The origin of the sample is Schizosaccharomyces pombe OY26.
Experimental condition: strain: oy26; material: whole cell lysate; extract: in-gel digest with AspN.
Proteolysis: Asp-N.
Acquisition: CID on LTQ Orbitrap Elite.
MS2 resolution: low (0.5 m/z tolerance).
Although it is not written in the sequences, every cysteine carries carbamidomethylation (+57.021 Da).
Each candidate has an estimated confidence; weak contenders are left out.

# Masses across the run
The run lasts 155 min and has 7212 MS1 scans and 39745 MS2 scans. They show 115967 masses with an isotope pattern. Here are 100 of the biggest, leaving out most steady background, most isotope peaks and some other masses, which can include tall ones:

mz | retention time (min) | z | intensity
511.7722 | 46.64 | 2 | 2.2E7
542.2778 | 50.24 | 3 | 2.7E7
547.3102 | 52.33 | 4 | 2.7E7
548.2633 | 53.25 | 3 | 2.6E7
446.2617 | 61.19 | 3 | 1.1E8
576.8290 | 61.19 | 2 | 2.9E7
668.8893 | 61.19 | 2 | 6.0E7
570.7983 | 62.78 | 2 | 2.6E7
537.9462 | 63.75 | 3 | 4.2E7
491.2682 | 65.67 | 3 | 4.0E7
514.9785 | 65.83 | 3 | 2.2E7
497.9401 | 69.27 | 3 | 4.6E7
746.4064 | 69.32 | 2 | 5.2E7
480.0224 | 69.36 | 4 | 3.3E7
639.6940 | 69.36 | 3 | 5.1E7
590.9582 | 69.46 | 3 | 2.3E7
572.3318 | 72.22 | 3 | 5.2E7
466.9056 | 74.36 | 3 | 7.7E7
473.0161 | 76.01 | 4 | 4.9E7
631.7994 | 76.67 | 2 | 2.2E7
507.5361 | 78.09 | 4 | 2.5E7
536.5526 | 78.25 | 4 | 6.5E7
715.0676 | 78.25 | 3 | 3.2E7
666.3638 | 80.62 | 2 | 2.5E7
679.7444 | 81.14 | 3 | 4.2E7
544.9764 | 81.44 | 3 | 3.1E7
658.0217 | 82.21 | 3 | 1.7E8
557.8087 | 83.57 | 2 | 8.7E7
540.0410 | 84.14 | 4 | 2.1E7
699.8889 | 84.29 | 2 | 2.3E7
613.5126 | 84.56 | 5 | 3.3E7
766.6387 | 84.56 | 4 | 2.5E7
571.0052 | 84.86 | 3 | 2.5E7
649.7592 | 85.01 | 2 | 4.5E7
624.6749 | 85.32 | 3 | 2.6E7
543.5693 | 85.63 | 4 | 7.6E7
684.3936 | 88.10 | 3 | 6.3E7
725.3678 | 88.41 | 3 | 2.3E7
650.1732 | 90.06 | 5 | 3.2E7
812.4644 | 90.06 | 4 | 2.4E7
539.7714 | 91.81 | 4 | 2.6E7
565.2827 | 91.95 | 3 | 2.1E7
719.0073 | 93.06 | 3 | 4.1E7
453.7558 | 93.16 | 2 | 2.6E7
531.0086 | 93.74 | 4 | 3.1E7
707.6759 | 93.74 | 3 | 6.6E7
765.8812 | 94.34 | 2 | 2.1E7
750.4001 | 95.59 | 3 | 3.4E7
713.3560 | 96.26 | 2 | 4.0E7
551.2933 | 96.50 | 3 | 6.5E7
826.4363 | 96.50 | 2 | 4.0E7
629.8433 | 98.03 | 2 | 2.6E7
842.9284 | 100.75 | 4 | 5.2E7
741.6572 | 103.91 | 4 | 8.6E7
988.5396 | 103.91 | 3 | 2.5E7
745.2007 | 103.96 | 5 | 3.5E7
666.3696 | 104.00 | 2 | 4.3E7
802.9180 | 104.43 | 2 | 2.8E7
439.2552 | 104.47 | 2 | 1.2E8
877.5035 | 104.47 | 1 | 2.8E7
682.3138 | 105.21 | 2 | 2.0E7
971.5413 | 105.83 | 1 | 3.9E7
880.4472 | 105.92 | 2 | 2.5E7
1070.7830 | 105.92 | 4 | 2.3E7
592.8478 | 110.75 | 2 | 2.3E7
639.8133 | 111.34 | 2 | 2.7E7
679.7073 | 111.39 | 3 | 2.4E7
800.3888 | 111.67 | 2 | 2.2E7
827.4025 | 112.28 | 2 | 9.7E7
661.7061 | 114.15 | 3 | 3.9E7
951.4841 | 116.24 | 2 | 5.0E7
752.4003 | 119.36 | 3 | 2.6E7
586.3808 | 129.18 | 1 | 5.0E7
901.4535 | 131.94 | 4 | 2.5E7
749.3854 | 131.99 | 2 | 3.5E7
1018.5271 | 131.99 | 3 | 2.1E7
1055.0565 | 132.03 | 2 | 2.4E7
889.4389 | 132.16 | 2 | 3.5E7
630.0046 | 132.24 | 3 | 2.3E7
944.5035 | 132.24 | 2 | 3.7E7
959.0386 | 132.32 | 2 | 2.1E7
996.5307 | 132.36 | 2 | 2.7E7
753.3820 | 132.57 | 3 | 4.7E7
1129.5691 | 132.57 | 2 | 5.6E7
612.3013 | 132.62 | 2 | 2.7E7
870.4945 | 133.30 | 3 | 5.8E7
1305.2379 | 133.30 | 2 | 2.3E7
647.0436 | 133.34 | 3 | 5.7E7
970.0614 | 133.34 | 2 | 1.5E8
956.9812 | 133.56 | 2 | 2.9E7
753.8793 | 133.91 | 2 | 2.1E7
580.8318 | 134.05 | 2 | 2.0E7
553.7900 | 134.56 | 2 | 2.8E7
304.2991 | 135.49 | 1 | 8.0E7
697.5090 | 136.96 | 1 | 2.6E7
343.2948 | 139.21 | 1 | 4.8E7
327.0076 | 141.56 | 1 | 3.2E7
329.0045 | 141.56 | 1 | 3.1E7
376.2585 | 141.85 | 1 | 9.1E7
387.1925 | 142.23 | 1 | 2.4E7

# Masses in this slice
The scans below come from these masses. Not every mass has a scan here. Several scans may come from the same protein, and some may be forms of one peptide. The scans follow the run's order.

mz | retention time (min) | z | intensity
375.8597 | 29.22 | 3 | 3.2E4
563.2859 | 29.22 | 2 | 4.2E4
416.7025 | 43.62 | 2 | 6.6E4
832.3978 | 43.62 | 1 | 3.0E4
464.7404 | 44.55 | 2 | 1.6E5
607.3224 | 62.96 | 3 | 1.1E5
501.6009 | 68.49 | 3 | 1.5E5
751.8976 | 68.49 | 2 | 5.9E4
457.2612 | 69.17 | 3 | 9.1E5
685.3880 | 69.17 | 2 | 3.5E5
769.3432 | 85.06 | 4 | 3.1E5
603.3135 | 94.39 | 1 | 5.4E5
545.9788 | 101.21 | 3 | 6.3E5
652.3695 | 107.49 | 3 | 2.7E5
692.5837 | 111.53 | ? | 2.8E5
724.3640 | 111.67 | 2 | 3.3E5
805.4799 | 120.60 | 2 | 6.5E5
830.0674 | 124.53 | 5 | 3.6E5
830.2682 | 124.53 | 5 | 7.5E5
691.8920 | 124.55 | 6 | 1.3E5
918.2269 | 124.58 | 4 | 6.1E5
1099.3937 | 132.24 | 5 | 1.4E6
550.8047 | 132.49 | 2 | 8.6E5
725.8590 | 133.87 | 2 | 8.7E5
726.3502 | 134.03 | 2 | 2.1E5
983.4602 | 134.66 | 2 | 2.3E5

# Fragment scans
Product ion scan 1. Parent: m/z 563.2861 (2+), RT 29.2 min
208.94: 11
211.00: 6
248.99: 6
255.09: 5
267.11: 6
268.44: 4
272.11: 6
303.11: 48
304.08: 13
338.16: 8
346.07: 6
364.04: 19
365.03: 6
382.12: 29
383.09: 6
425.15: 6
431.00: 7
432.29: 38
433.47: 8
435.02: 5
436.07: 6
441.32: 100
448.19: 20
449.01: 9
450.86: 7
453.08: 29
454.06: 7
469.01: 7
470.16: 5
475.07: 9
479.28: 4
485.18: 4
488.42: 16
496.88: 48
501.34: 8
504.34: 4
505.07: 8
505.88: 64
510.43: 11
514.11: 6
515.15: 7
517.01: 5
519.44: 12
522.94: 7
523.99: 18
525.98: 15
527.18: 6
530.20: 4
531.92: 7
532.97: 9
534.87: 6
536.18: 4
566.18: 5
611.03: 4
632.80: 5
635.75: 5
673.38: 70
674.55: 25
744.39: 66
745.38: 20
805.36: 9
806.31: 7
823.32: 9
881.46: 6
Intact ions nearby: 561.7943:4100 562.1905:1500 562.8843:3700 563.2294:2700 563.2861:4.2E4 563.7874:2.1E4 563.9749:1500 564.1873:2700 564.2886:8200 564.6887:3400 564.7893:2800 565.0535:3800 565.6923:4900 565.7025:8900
Matched peaks: {"y3": 303.11, "y4": 432.29, "y6": 673.38, "y7": 744.39, "y8": 881.46, "y8++": 441.32, "y9++": 505.88, "b3": 382.12, "b4": 453.08, "b5": 566.18, "b7": 823.32, "b9++": 525.98, "y9-H2O++": 496.88, "b3-H2O": 364.04, "b4-H2O": 435.02, "b7-H2O": 805.36, "a4": 425.15, "b3-H2O isotope": 365.03, "b3 isotope": 383.09, "y4 isotope": 433.47, "b4 isotope": 454.06, "y6 isotope": 674.55, "y7 isotope": 745.38}
Likeliest peptide: DEHALKEARG
Estimated probability: 0.99
From: Epsin-1 (ent1, O74423)

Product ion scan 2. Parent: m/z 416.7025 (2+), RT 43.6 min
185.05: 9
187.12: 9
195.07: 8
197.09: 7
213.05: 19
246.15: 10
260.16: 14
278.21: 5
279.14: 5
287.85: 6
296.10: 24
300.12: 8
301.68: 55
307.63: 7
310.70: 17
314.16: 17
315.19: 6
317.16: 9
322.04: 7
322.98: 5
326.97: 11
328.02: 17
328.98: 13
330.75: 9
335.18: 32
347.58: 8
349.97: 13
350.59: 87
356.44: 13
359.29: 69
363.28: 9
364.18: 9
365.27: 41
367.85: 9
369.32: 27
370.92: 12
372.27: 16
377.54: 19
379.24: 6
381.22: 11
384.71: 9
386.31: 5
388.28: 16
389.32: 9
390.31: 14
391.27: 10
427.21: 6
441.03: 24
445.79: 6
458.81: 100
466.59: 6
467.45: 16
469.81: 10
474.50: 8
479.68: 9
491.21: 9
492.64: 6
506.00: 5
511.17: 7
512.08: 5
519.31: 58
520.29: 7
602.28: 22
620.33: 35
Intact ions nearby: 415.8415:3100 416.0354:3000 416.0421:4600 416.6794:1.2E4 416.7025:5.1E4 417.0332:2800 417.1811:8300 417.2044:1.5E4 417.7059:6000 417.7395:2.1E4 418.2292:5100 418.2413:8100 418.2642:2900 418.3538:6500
Matched peaks: {"y2": 246.15, "y4": 519.31, "y5": 620.33, "y6++": 359.29, "b2": 213.05, "b3": 314.16, "b4": 427.21, "y3-H2O": 388.28, "b2-H2O": 195.07, "b3-H2O": 296.10, "a2": 185.05, "y4 isotope": 520.29}
Likeliest peptide: DPTLCRA
Estimated probability: 0.95
From: Eukaryotic translation initiation factor 2 subunit gamma (tif213, Q09130)

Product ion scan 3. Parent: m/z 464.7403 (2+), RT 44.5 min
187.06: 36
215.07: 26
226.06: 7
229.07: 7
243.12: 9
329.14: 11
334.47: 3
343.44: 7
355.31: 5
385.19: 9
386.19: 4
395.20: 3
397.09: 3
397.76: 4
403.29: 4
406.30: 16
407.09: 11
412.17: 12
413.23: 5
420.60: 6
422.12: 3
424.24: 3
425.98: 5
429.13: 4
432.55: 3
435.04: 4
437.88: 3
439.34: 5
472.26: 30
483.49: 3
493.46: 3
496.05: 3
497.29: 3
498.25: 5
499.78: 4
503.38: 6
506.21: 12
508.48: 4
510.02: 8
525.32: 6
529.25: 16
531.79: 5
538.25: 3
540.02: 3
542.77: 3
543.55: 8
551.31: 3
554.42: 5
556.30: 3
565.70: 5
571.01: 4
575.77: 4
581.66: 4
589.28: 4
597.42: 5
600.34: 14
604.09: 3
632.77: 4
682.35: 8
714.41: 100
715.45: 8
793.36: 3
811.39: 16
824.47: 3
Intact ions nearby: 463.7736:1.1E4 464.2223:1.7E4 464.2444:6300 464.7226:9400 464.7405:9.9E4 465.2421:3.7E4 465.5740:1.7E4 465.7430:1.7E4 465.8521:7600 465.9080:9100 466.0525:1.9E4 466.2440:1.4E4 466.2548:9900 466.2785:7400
Matched peaks: {"y5": 472.26, "y6": 600.34, "y7": 714.41, "b2": 215.07, "b3": 329.14, "b5": 554.42, "b7": 682.35, "b8": 811.39, "b8++": 406.30, "b8-H2O": 793.36, "a2": 187.06, "y7 isotope": 715.45}
Likeliest peptide: DVNKPGAEV
Estimated probability: 0.99
From: Eukaryotic translation initiation factor 2 subunit gamma (tif213, Q09130)

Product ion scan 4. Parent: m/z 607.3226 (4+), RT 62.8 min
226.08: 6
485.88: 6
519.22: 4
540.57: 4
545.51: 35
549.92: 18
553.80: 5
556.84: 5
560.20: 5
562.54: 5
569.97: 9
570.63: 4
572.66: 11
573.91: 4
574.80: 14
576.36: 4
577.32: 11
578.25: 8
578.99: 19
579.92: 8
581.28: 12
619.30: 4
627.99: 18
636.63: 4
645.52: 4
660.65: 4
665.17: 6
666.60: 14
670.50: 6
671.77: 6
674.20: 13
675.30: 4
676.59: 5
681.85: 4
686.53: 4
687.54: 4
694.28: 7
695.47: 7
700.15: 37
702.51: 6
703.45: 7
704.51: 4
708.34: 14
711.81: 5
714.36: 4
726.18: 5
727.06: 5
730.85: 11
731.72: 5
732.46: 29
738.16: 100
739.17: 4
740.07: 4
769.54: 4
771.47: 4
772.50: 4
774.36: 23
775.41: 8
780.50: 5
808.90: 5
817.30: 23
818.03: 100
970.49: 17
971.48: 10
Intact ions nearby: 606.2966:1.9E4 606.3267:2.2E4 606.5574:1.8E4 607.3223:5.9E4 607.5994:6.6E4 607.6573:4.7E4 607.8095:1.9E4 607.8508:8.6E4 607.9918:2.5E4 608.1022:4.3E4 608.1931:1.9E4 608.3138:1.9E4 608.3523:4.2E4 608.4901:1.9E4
Matched peaks: none made
Likeliest peptide: no reliable match

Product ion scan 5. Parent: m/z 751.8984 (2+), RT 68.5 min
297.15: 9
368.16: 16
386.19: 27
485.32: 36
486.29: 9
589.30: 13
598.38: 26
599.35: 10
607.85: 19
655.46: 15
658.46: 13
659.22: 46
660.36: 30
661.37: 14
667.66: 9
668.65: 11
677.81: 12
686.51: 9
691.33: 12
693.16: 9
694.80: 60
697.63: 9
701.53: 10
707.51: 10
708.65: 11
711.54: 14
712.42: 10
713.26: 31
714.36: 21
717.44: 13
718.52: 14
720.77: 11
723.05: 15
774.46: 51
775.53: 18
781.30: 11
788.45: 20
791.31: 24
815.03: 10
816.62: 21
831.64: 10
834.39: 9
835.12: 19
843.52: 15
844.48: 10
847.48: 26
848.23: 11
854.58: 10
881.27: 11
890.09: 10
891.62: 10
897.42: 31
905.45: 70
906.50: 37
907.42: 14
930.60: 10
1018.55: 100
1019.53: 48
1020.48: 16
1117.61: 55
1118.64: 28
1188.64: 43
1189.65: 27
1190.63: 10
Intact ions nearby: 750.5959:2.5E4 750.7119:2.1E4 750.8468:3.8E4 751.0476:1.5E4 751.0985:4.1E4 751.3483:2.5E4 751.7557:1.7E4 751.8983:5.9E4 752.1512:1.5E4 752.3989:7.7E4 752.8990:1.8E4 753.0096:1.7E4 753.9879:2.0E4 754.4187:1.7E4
Matched peaks: {"y7": 774.46, "y8": 905.45, "y9": 1018.55, "y10": 1117.61, "y11": 1188.64, "y12++": 659.22, "y13++": 694.80, "b4": 386.19, "b5": 485.32, "b6": 598.38, "b8": 843.52, "b3-H2O": 297.15, "b4-H2O": 368.16, "b5 isotope": 486.29, "b6 isotope": 599.35, "y7 isotope": 775.53, "b8 isotope": 844.48, "y8 isotope": 906.50, "y9 isotope": 1019.53, "y10 isotope": 1118.64, "y11 isotope": 1189.65}
Likeliest peptide: DAKAVIMNPSESLK
Estimated probability: 0.99
From: Uncharacterized alpha-1,2-galactosyltransferase C8D2.17 (pi048, O13640)

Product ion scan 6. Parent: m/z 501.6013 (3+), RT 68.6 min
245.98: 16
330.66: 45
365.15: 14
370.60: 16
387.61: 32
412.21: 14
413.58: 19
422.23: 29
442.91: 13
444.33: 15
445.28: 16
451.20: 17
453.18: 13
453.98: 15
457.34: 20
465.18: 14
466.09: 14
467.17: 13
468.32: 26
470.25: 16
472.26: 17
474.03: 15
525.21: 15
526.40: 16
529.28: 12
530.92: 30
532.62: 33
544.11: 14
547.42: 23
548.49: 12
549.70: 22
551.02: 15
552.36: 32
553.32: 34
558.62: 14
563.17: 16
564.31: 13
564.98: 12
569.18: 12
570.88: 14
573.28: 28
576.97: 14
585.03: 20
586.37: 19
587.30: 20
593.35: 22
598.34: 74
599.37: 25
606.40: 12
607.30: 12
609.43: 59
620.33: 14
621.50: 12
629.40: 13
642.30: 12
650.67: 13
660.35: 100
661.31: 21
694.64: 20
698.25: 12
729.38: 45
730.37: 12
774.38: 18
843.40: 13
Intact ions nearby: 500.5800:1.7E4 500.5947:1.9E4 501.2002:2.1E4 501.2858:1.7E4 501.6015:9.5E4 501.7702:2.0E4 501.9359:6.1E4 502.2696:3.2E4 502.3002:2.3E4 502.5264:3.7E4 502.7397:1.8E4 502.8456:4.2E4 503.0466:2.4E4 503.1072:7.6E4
The same neutral mass as scan 5, in a different charge state and at about the same time. Shared peaks include scan 5's b6, b8, y7 and y13++.
Matched peaks: {"y5": 563.17, "y6": 660.35, "y6++": 330.66, "y7": 774.38, "y7++": 387.61, "y8++": 453.18, "y13++": 694.64, "b6": 598.34, "b7": 729.38, "b7++": 365.15, "b8": 843.40, "b8++": 422.23, "b6 isotope": 599.37, "y6 isotope": 661.31, "b7 isotope": 730.37}
Likeliest peptide: DAKAVIMNPSESLK
Estimated probability: 0.90
From: Uncharacterized alpha-1,2-galactosyltransferase C8D2.17 (pi048, O13640)

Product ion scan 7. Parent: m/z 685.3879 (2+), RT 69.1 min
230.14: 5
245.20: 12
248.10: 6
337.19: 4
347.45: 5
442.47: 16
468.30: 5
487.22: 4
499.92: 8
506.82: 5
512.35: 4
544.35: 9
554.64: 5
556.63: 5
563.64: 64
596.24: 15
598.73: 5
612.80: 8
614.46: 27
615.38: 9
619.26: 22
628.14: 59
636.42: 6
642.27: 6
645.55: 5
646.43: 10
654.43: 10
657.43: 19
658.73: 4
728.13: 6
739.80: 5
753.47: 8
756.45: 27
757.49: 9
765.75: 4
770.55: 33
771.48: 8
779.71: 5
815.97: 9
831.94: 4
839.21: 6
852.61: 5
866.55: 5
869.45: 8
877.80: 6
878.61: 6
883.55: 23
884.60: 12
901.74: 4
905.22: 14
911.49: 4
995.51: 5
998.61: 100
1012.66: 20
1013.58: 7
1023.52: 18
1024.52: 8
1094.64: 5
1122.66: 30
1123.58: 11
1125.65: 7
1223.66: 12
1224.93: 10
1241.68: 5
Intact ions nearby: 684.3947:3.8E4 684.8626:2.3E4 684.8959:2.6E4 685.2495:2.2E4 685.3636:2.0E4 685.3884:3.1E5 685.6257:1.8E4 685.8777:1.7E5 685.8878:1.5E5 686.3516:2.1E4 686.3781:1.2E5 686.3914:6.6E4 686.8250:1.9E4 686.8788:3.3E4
Matched peaks: {"y2": 248.10, "y6": 614.46, "y7": 770.55, "y8": 883.55, "y8++": 442.47, "y9": 1012.66, "y9++": 506.82, "y10": 1125.65, "y10++": 563.64, "y11++": 628.14, "b2": 245.20, "b4": 487.22, "b6": 756.45, "b9": 1023.52, "b10": 1122.66, "b11": 1223.66, "y2-H2O": 230.14, "y7-NH3": 753.47, "y8-NH3": 866.55, "a10": 1094.64, "y6 isotope": 615.38, "b6 isotope": 757.49, "y7 isotope": 771.48, "y8 isotope": 884.60, "y9 isotope": 1013.58, "b9 isotope": 1024.52, "b10 isotope": 1123.58}
Likeliest peptide: DEIEIRPGIVTK
Estimated probability: 0.99
From: Eukaryotic translation initiation factor 2 subunit gamma (tif213, Q09130)

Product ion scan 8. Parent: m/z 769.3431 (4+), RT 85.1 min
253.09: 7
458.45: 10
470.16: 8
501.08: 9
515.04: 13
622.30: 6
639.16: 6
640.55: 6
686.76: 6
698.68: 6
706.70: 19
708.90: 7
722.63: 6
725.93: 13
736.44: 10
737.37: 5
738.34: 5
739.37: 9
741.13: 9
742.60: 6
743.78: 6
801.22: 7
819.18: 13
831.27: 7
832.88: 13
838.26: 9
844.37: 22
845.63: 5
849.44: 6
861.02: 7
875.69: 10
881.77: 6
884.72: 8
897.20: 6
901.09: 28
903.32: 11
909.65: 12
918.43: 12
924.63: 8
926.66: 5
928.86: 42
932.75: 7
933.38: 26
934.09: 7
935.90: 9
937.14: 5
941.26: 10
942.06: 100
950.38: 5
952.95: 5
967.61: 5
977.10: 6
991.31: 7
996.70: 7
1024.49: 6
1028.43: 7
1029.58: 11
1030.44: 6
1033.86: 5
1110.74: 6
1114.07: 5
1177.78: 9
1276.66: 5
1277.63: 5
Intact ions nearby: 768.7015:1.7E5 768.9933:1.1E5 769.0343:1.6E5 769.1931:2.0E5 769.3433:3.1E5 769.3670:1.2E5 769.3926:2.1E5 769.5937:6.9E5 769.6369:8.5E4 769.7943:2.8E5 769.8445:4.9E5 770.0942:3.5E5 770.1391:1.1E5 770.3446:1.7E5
Matched peaks: {"y4": 470.16, "y8": 918.43, "y14++": 819.18, "y15++": 884.72, "y16++": 933.38, "b2": 253.09, "b6": 736.44, "b7": 849.44, "b17++": 1029.58, "y15-H2O++": 875.69, "b8-H2O": 991.31, "b6 isotope": 737.37}
Likeliest peptide: DHPPCEICNSPMNLVRHVSFVDCPGH
Estimated probability: 0.99
From: Eukaryotic translation initiation factor 2 subunit gamma (tif213, Q09130)

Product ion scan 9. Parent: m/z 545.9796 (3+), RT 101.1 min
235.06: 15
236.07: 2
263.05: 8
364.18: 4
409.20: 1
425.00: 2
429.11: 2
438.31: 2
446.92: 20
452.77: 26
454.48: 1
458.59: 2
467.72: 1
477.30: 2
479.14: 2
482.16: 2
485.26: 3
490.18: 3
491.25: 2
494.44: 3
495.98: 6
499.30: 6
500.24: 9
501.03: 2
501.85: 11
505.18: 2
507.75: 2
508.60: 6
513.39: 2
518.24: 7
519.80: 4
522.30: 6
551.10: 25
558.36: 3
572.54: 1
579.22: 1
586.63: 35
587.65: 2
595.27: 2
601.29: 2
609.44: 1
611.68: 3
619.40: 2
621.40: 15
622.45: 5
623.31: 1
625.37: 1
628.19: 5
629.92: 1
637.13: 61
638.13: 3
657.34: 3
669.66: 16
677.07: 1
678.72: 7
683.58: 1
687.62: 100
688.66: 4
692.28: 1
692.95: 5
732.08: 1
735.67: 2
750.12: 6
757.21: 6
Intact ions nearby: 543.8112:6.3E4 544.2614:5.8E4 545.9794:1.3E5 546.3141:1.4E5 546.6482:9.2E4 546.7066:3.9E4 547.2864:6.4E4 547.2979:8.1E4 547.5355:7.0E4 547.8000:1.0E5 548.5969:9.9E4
Matched peaks: {"y4": 522.30, "y5": 621.40, "y9++": 551.10, "y10++": 586.63, "y11++": 637.13, "y12++": 687.62, "b2": 263.05, "b3": 364.18, "y12-H2O+++": 452.77, "b5-H2O": 518.24, "a2 or y2-H2O": 235.06, "y13-H2O+++ or y8++": 501.85, "y5 isotope": 622.45}
Likeliest peptide: DFTTAPRLIVIRSF
Estimated probability: 0.99
From: Eukaryotic translation initiation factor 2 subunit gamma (tif213, Q09130)

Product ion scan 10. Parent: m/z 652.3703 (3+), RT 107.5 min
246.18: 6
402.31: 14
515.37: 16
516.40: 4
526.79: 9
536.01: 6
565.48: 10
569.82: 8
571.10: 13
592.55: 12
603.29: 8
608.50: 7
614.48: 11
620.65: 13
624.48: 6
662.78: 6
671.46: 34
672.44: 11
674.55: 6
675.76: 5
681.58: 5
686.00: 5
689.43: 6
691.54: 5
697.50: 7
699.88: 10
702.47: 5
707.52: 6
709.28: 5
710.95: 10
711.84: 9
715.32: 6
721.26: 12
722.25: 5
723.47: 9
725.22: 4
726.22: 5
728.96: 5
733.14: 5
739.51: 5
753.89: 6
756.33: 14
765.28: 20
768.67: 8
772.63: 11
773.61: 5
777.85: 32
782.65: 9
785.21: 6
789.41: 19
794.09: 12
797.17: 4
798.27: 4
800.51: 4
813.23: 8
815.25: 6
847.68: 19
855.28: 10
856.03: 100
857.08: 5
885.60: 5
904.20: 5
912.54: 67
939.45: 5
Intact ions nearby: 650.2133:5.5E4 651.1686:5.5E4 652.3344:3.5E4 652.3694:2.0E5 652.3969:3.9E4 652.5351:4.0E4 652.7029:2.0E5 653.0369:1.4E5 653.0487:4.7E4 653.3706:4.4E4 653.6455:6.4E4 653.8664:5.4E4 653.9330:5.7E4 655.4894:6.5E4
Matched peaks: {"y2": 246.18, "y3": 402.31, "y4": 515.37, "y5": 614.48, "y6": 671.46, "y7": 772.63, "y8": 885.60, "b8": 756.33, "b12++": 536.01, "b13++": 592.55, "b16++": 721.26, "b17++": 777.85, "b12-H2O++": 526.79, "y4 isotope": 516.40, "y6 isotope": 672.44, "y7 isotope": 773.61}
Likeliest peptide: DDLKGGVAGGSILTGVLRLN
Estimated probability: 0.90
From: Eukaryotic translation initiation factor 2 subunit gamma (tif213, Q09130)

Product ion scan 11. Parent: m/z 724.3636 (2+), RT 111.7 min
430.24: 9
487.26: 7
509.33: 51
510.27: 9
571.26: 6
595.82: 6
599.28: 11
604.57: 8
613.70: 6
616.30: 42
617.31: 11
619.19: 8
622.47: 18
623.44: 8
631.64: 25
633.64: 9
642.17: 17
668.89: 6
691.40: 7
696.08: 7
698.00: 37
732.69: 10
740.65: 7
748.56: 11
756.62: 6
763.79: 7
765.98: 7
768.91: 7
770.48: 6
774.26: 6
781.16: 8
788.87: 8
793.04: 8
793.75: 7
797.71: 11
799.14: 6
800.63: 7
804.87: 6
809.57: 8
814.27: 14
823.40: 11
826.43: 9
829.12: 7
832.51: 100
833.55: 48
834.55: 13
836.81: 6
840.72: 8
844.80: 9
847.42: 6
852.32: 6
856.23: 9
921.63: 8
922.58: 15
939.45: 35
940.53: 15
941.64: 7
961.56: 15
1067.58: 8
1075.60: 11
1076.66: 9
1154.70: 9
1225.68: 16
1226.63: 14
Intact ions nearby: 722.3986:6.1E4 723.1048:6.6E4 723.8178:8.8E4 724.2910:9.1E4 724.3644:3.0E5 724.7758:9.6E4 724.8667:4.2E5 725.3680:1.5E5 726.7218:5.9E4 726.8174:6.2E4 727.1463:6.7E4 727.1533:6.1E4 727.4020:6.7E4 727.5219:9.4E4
Matched peaks: {"y5": 509.33, "y6": 622.47, "y8": 832.51, "y9": 961.56, "y10": 1075.60, "y11++": 631.64, "b4": 487.26, "b5": 616.30, "b7": 826.43, "b8": 939.45, "b9": 1067.58, "b10": 1154.70, "b11": 1225.68, "b5-NH3": 599.28, "y5 isotope": 510.27, "b5 isotope": 617.31, "y6 isotope": 623.44, "y8 isotope": 833.55, "b8 isotope": 940.53, "y10 isotope": 1076.66, "b11 isotope": 1226.63}
Likeliest peptide: DAWNEPLLKSAGF
Estimated probability: 0.99
From: Uncharacterized alpha-1,2-galactosyltransferase C8D2.17 (pi048, O13640)

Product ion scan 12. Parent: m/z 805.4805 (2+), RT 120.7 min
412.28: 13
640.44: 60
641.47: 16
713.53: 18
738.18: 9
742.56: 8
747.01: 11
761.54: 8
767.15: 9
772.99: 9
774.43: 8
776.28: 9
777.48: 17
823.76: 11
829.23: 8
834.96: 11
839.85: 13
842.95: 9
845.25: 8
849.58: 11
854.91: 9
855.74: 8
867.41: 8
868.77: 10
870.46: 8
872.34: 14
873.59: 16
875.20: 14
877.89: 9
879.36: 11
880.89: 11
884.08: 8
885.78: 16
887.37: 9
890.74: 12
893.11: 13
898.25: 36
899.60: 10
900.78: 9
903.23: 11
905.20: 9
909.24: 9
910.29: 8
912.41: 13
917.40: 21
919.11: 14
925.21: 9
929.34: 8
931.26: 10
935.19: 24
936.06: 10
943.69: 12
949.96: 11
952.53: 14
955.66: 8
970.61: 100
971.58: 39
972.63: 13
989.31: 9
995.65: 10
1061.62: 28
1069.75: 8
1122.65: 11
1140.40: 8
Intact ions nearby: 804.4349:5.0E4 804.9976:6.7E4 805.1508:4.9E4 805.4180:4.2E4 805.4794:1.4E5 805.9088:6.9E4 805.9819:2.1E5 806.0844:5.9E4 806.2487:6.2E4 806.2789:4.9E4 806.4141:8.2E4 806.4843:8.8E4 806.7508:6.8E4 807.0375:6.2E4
Matched peaks: {"y10": 873.59, "y11": 970.61, "y12": 1069.75, "b6": 640.44, "b8-NH3": 777.48, "b6 isotope": 641.47, "y11 isotope": 971.58}
Likeliest peptide: DLKIAVPGGLIGVGTTV
Estimated probability: 0.90
From: Eukaryotic translation initiation factor 2 subunit gamma (tif213, Q09130)

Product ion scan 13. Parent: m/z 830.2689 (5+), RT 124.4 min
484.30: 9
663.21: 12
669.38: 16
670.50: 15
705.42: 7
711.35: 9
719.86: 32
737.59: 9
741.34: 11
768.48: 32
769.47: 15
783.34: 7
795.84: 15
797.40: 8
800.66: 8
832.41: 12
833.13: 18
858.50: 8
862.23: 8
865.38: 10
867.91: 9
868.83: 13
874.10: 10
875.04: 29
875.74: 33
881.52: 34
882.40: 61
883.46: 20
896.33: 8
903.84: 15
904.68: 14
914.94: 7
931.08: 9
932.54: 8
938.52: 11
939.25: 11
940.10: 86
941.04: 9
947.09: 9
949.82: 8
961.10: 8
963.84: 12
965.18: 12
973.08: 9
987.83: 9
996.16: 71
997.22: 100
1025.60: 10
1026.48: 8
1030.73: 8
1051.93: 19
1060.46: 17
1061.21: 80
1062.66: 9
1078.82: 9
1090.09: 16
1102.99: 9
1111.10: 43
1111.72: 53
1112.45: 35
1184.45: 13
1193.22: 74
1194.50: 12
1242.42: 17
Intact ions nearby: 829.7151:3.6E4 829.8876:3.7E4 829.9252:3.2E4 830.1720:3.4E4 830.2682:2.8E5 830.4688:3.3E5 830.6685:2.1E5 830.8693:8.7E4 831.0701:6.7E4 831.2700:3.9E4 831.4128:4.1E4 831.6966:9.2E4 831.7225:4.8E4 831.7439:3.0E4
Matched peaks: {"y17++": 996.16, "y19++": 1111.10, "y19+++": 741.34, "y21++": 1242.42, "b4": 484.30, "b6": 669.38, "b7": 768.48, "b8": 881.52, "b9": 938.52, "b10": 1025.60, "b13++": 663.21, "b17++": 882.40, "b18++": 963.84, "b20++": 1078.82, "b14++ or b20+++": 719.86, "b7 isotope": 769.47, "b10 isotope": 1026.48}
Likeliest peptide: DRLVGQVLGSKGNLPEVYTELEINYFLLRRLLGVKSG picked at isotope +1
Estimated probability: 0.85
From: Eukaryotic translation initiation factor 2 subunit gamma (tif213, Q09130)

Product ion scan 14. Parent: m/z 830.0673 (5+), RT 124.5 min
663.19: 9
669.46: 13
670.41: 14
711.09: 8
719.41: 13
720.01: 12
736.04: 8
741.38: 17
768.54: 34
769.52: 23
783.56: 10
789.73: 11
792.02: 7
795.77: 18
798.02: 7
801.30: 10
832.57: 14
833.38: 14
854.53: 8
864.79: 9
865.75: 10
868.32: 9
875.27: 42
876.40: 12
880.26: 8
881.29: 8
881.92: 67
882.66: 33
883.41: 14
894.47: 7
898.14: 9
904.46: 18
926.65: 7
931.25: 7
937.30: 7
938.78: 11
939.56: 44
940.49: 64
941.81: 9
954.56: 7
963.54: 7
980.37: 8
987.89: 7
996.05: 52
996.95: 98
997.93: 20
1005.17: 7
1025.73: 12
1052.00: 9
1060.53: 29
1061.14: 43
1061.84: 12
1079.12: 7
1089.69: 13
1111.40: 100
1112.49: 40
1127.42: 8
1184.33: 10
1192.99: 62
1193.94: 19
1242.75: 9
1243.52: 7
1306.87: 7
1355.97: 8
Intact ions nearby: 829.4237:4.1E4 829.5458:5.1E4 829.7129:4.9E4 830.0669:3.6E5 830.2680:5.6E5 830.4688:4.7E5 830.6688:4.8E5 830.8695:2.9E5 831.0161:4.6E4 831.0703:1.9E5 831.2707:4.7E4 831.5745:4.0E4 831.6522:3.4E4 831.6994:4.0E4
Matched peaks: {"y15++": 875.27, "y16++": 939.56, "y17++": 996.05, "y18++": 1060.53, "y19++": 1111.40, "y19+++": 741.38, "y20++": 1192.99, "y20+++": 795.77, "y24+++": 941.81, "b6": 669.46, "b7": 768.54, "b10": 1025.73, "b13++": 663.19, "b16++": 832.57, "b17++": 881.92, "b18++": 963.54, "b18-H2O++": 954.56, "b19-H2O++": 1005.17, "b14++ or b20+++": 719.41}
Likeliest peptide: DRLVGQVLGSKGNLPEVYTELEINYFLLRRLLGVKSG
Estimated probability: 0.90
From: Eukaryotic translation initiation factor 2 subunit gamma (tif213, Q09130)

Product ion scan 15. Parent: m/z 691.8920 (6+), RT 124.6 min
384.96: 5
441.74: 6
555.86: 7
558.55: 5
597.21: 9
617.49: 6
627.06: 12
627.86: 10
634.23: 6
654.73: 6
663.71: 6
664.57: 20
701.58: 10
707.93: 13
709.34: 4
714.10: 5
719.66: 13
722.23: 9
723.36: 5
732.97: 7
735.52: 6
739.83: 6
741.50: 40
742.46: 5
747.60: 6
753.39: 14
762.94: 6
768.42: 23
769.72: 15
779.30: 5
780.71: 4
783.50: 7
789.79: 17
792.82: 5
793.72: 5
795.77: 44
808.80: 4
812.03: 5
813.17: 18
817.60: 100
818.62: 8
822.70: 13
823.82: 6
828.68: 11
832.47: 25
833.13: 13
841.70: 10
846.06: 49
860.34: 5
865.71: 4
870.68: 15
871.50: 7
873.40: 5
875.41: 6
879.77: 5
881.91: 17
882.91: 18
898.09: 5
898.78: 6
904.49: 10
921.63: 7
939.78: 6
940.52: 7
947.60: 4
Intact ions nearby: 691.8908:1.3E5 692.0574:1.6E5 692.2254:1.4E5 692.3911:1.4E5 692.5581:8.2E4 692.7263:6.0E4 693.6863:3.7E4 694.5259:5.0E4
The same neutral mass as scan 14, at another charge and at about the same time. Recurring here: that scan's b7, b16++, b17++, y19+++ and y20+++.
Matched peaks: {"y19+++": 741.50, "y20+++": 795.77, "y21+++": 828.68, "b7": 768.42, "b16++": 832.47, "b17++": 881.91, "b14++ or b20+++": 719.66}
Likeliest peptide: DRLVGQVLGSKGNLPEVYTELEINYFLLRRLLGVKSG
Estimated probability: 0.90
From: Eukaryotic translation initiation factor 2 subunit gamma (tif213, Q09130)

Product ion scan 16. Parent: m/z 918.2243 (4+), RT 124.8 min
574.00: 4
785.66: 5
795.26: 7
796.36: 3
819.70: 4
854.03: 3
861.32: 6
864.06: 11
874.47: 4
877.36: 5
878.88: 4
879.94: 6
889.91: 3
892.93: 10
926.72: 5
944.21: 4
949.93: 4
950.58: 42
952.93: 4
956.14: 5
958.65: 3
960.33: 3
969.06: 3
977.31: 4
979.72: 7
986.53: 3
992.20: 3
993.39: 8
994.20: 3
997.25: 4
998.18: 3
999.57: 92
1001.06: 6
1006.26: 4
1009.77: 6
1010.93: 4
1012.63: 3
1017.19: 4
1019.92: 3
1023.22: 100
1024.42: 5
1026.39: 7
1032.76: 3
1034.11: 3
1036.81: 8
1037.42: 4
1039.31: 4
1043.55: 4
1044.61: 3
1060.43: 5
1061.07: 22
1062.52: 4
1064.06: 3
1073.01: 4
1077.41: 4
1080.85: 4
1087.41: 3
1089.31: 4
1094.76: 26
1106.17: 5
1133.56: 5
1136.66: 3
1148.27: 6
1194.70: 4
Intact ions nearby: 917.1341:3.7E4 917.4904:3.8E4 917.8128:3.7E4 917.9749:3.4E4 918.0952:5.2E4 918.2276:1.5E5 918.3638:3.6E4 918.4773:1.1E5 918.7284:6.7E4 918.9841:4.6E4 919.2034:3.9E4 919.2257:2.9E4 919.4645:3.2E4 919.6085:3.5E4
Matched peaks: none made
Likeliest peptide: unidentified

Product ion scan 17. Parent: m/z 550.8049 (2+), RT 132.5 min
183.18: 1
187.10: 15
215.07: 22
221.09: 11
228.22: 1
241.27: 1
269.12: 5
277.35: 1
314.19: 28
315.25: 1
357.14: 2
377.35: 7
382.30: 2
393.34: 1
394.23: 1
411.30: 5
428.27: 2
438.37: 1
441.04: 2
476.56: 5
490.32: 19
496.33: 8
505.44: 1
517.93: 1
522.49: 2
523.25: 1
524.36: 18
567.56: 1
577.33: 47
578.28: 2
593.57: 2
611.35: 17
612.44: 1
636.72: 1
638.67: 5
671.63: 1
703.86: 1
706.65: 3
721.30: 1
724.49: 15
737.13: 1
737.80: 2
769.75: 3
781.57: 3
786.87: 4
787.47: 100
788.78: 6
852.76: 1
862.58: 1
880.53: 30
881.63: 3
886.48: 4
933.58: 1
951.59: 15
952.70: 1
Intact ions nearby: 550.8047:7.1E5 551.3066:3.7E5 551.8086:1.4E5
Matched peaks: none made
Likeliest peptide: none found

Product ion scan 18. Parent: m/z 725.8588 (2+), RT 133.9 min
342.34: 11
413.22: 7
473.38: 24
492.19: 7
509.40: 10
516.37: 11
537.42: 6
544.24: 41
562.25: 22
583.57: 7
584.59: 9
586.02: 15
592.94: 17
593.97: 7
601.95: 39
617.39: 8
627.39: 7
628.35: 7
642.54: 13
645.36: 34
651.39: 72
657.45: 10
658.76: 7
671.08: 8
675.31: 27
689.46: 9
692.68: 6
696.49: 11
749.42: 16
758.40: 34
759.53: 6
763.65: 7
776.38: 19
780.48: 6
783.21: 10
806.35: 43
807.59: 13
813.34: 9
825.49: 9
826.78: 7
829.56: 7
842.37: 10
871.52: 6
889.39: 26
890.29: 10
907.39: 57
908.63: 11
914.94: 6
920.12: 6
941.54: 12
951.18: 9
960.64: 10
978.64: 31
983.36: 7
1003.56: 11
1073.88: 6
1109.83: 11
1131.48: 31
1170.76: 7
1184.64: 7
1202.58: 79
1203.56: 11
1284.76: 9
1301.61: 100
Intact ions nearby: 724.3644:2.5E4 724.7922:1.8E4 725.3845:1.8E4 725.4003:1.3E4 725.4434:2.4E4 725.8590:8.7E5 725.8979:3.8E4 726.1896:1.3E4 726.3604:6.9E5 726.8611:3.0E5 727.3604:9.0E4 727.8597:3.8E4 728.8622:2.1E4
Matched peaks: {"y6": 562.25, "y7": 675.31, "y8": 806.35, "y9": 907.39, "y10": 978.64, "b5": 544.24, "b6": 645.36, "b7": 776.38, "b8": 889.39, "b9": 1003.56, "b11": 1131.48, "b12": 1202.58, "b13": 1301.61, "b6-H2O": 627.39, "b7-H2O": 758.40, "b8-H2O": 871.52, "b12-H2O": 1184.64, "a6": 617.39, "b7-H2O isotope": 759.53, "b8 isotope": 890.29, "b12 isotope": 1203.56}
Likeliest peptide: DILMATMLNGAAVM
Estimated probability: 0.99
From: Eukaryotic translation initiation factor 2 subunit gamma (tif213, Q09130)

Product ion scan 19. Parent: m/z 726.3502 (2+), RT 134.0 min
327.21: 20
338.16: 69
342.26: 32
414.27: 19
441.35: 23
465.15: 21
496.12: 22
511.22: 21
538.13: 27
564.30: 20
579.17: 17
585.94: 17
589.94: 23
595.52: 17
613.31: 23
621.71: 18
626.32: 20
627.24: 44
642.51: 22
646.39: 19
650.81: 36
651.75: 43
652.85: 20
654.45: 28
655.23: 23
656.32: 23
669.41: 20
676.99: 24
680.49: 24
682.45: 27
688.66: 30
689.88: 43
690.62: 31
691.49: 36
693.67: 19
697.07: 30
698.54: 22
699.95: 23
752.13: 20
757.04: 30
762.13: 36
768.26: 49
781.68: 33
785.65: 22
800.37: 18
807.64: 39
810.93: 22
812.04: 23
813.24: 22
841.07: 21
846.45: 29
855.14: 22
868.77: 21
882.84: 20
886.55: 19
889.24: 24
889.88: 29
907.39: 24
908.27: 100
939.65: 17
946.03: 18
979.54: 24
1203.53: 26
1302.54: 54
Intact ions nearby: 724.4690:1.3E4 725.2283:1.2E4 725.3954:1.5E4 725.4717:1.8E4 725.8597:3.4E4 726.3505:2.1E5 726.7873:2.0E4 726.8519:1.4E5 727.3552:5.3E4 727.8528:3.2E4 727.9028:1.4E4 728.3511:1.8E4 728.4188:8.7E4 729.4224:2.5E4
Matched peaks: {"y8": 807.64, "y9": 908.27, "y10": 979.54, "b3": 342.26, "b8": 889.24, "b12": 1203.53, "b13": 1302.54, "b6-H2O": 627.24}
Likeliest peptide: DILMATMLN(deam)GAAVM
Estimated probability: 0.55
Other candidates: MILPTGAPSFSEAM (prob. 0.05)
More than one sequence is compatible with the scan.
From: Eukaryotic translation initiation factor 2 subunit gamma (tif213, Q09130), if the peptide is right

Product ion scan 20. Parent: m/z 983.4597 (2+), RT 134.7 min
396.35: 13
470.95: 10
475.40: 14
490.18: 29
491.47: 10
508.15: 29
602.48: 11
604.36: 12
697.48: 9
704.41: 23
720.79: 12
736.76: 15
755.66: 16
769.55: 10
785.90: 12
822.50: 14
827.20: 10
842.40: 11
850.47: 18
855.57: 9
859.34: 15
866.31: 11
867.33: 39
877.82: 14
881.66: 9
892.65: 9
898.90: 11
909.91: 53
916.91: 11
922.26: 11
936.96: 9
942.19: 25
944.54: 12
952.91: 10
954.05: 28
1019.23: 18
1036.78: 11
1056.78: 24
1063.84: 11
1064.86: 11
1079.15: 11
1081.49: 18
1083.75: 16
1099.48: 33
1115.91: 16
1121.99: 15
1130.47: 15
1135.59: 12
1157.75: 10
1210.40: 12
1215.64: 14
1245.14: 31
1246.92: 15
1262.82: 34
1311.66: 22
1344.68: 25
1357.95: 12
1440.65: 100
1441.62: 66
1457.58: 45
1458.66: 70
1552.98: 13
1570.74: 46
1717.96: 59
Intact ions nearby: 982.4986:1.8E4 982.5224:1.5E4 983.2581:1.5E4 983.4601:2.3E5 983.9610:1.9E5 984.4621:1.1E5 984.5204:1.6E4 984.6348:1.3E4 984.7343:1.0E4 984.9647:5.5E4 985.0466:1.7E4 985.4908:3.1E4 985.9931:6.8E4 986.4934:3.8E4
Matched peaks: {"y9": 1099.48, "y10": 1262.82, "y12": 1458.66, "b5": 508.15, "b7": 704.41, "b8": 867.33, "b11": 1215.64, "b13": 1457.58, "b14": 1570.74, "b15": 1717.96, "y5-H2O": 604.36, "y9-H2O": 1081.49, "b5-H2O": 490.18, "b12 or y11-NH3": 1344.68, "b13-NH3 or y12-H2O": 1440.65}
Likeliest peptide: DTSGFPVYNSFEILFTE
Estimated probability: 0.99
From: Enolase-phosphatase E1 (utr4, Q9P6Q2)

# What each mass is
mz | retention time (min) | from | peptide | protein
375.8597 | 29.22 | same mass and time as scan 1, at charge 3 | DEHALKEARG | ent1
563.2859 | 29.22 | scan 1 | DEHALKEARG | ent1
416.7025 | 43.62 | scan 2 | DPTLCRA | tif213
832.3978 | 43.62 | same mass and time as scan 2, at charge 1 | DPTLCRA | tif213
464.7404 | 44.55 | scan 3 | DVNKPGAEV | tif213
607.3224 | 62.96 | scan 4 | unassigned | -
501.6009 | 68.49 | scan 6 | DAKAVIMNPSESLK | pi048
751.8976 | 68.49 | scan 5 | DAKAVIMNPSESLK | pi048
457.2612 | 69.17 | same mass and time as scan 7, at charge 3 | DEIEIRPGIVTK | tif213
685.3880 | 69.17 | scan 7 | DEIEIRPGIVTK | tif213
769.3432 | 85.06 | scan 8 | DHPPCEICNSPMNLVRHVSFVDCPGH | tif213
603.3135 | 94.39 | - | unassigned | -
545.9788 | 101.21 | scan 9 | DFTTAPRLIVIRSF | tif213
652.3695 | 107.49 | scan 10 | DDLKGGVAGGSILTGVLRLN | tif213
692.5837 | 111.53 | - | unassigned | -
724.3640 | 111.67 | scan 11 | DAWNEPLLKSAGF | pi048
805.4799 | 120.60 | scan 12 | DLKIAVPGGLIGVGTTV | tif213
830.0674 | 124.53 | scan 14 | DRLVGQVLGSKGNLPEVYTELEINYFLLRRLLGVKSG | tif213
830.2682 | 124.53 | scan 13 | DRLVGQVLGSKGNLPEVYTELEINYFLLRRLLGVKSG picked at isotope +1 | tif213
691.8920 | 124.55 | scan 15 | DRLVGQVLGSKGNLPEVYTELEINYFLLRRLLGVKSG | tif213
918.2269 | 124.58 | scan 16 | unassigned | -
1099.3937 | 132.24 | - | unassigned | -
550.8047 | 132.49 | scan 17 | unassigned | -
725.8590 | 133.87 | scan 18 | DILMATMLNGAAVM | tif213
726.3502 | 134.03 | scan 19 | DILMATMLN(deam)GAAVM (uncertain) | tif213, if the peptide is right
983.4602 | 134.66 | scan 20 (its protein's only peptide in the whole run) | DTSGFPVYNSFEILFTE | utr4 (rests on one peptide)

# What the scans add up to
- Scans 2, 3, 7, 8, 9, 10, 12, 13, 14, 15 and 18: 9 peptides of Eukaryotic translation initiation factor 2 subunit gamma (tif213, Q09130). These scans cover residues 93-132, 229-283 and 307-367 of its 446 residues. Scan 19 may belong here too.
- Scans 5, 6 and 11: 2 peptides of Uncharacterized alpha-1,2-galactosyltransferase C8D2.17 (pi048, O13640). These scans cover residues 148-161 and 227-239 of its 328 residues.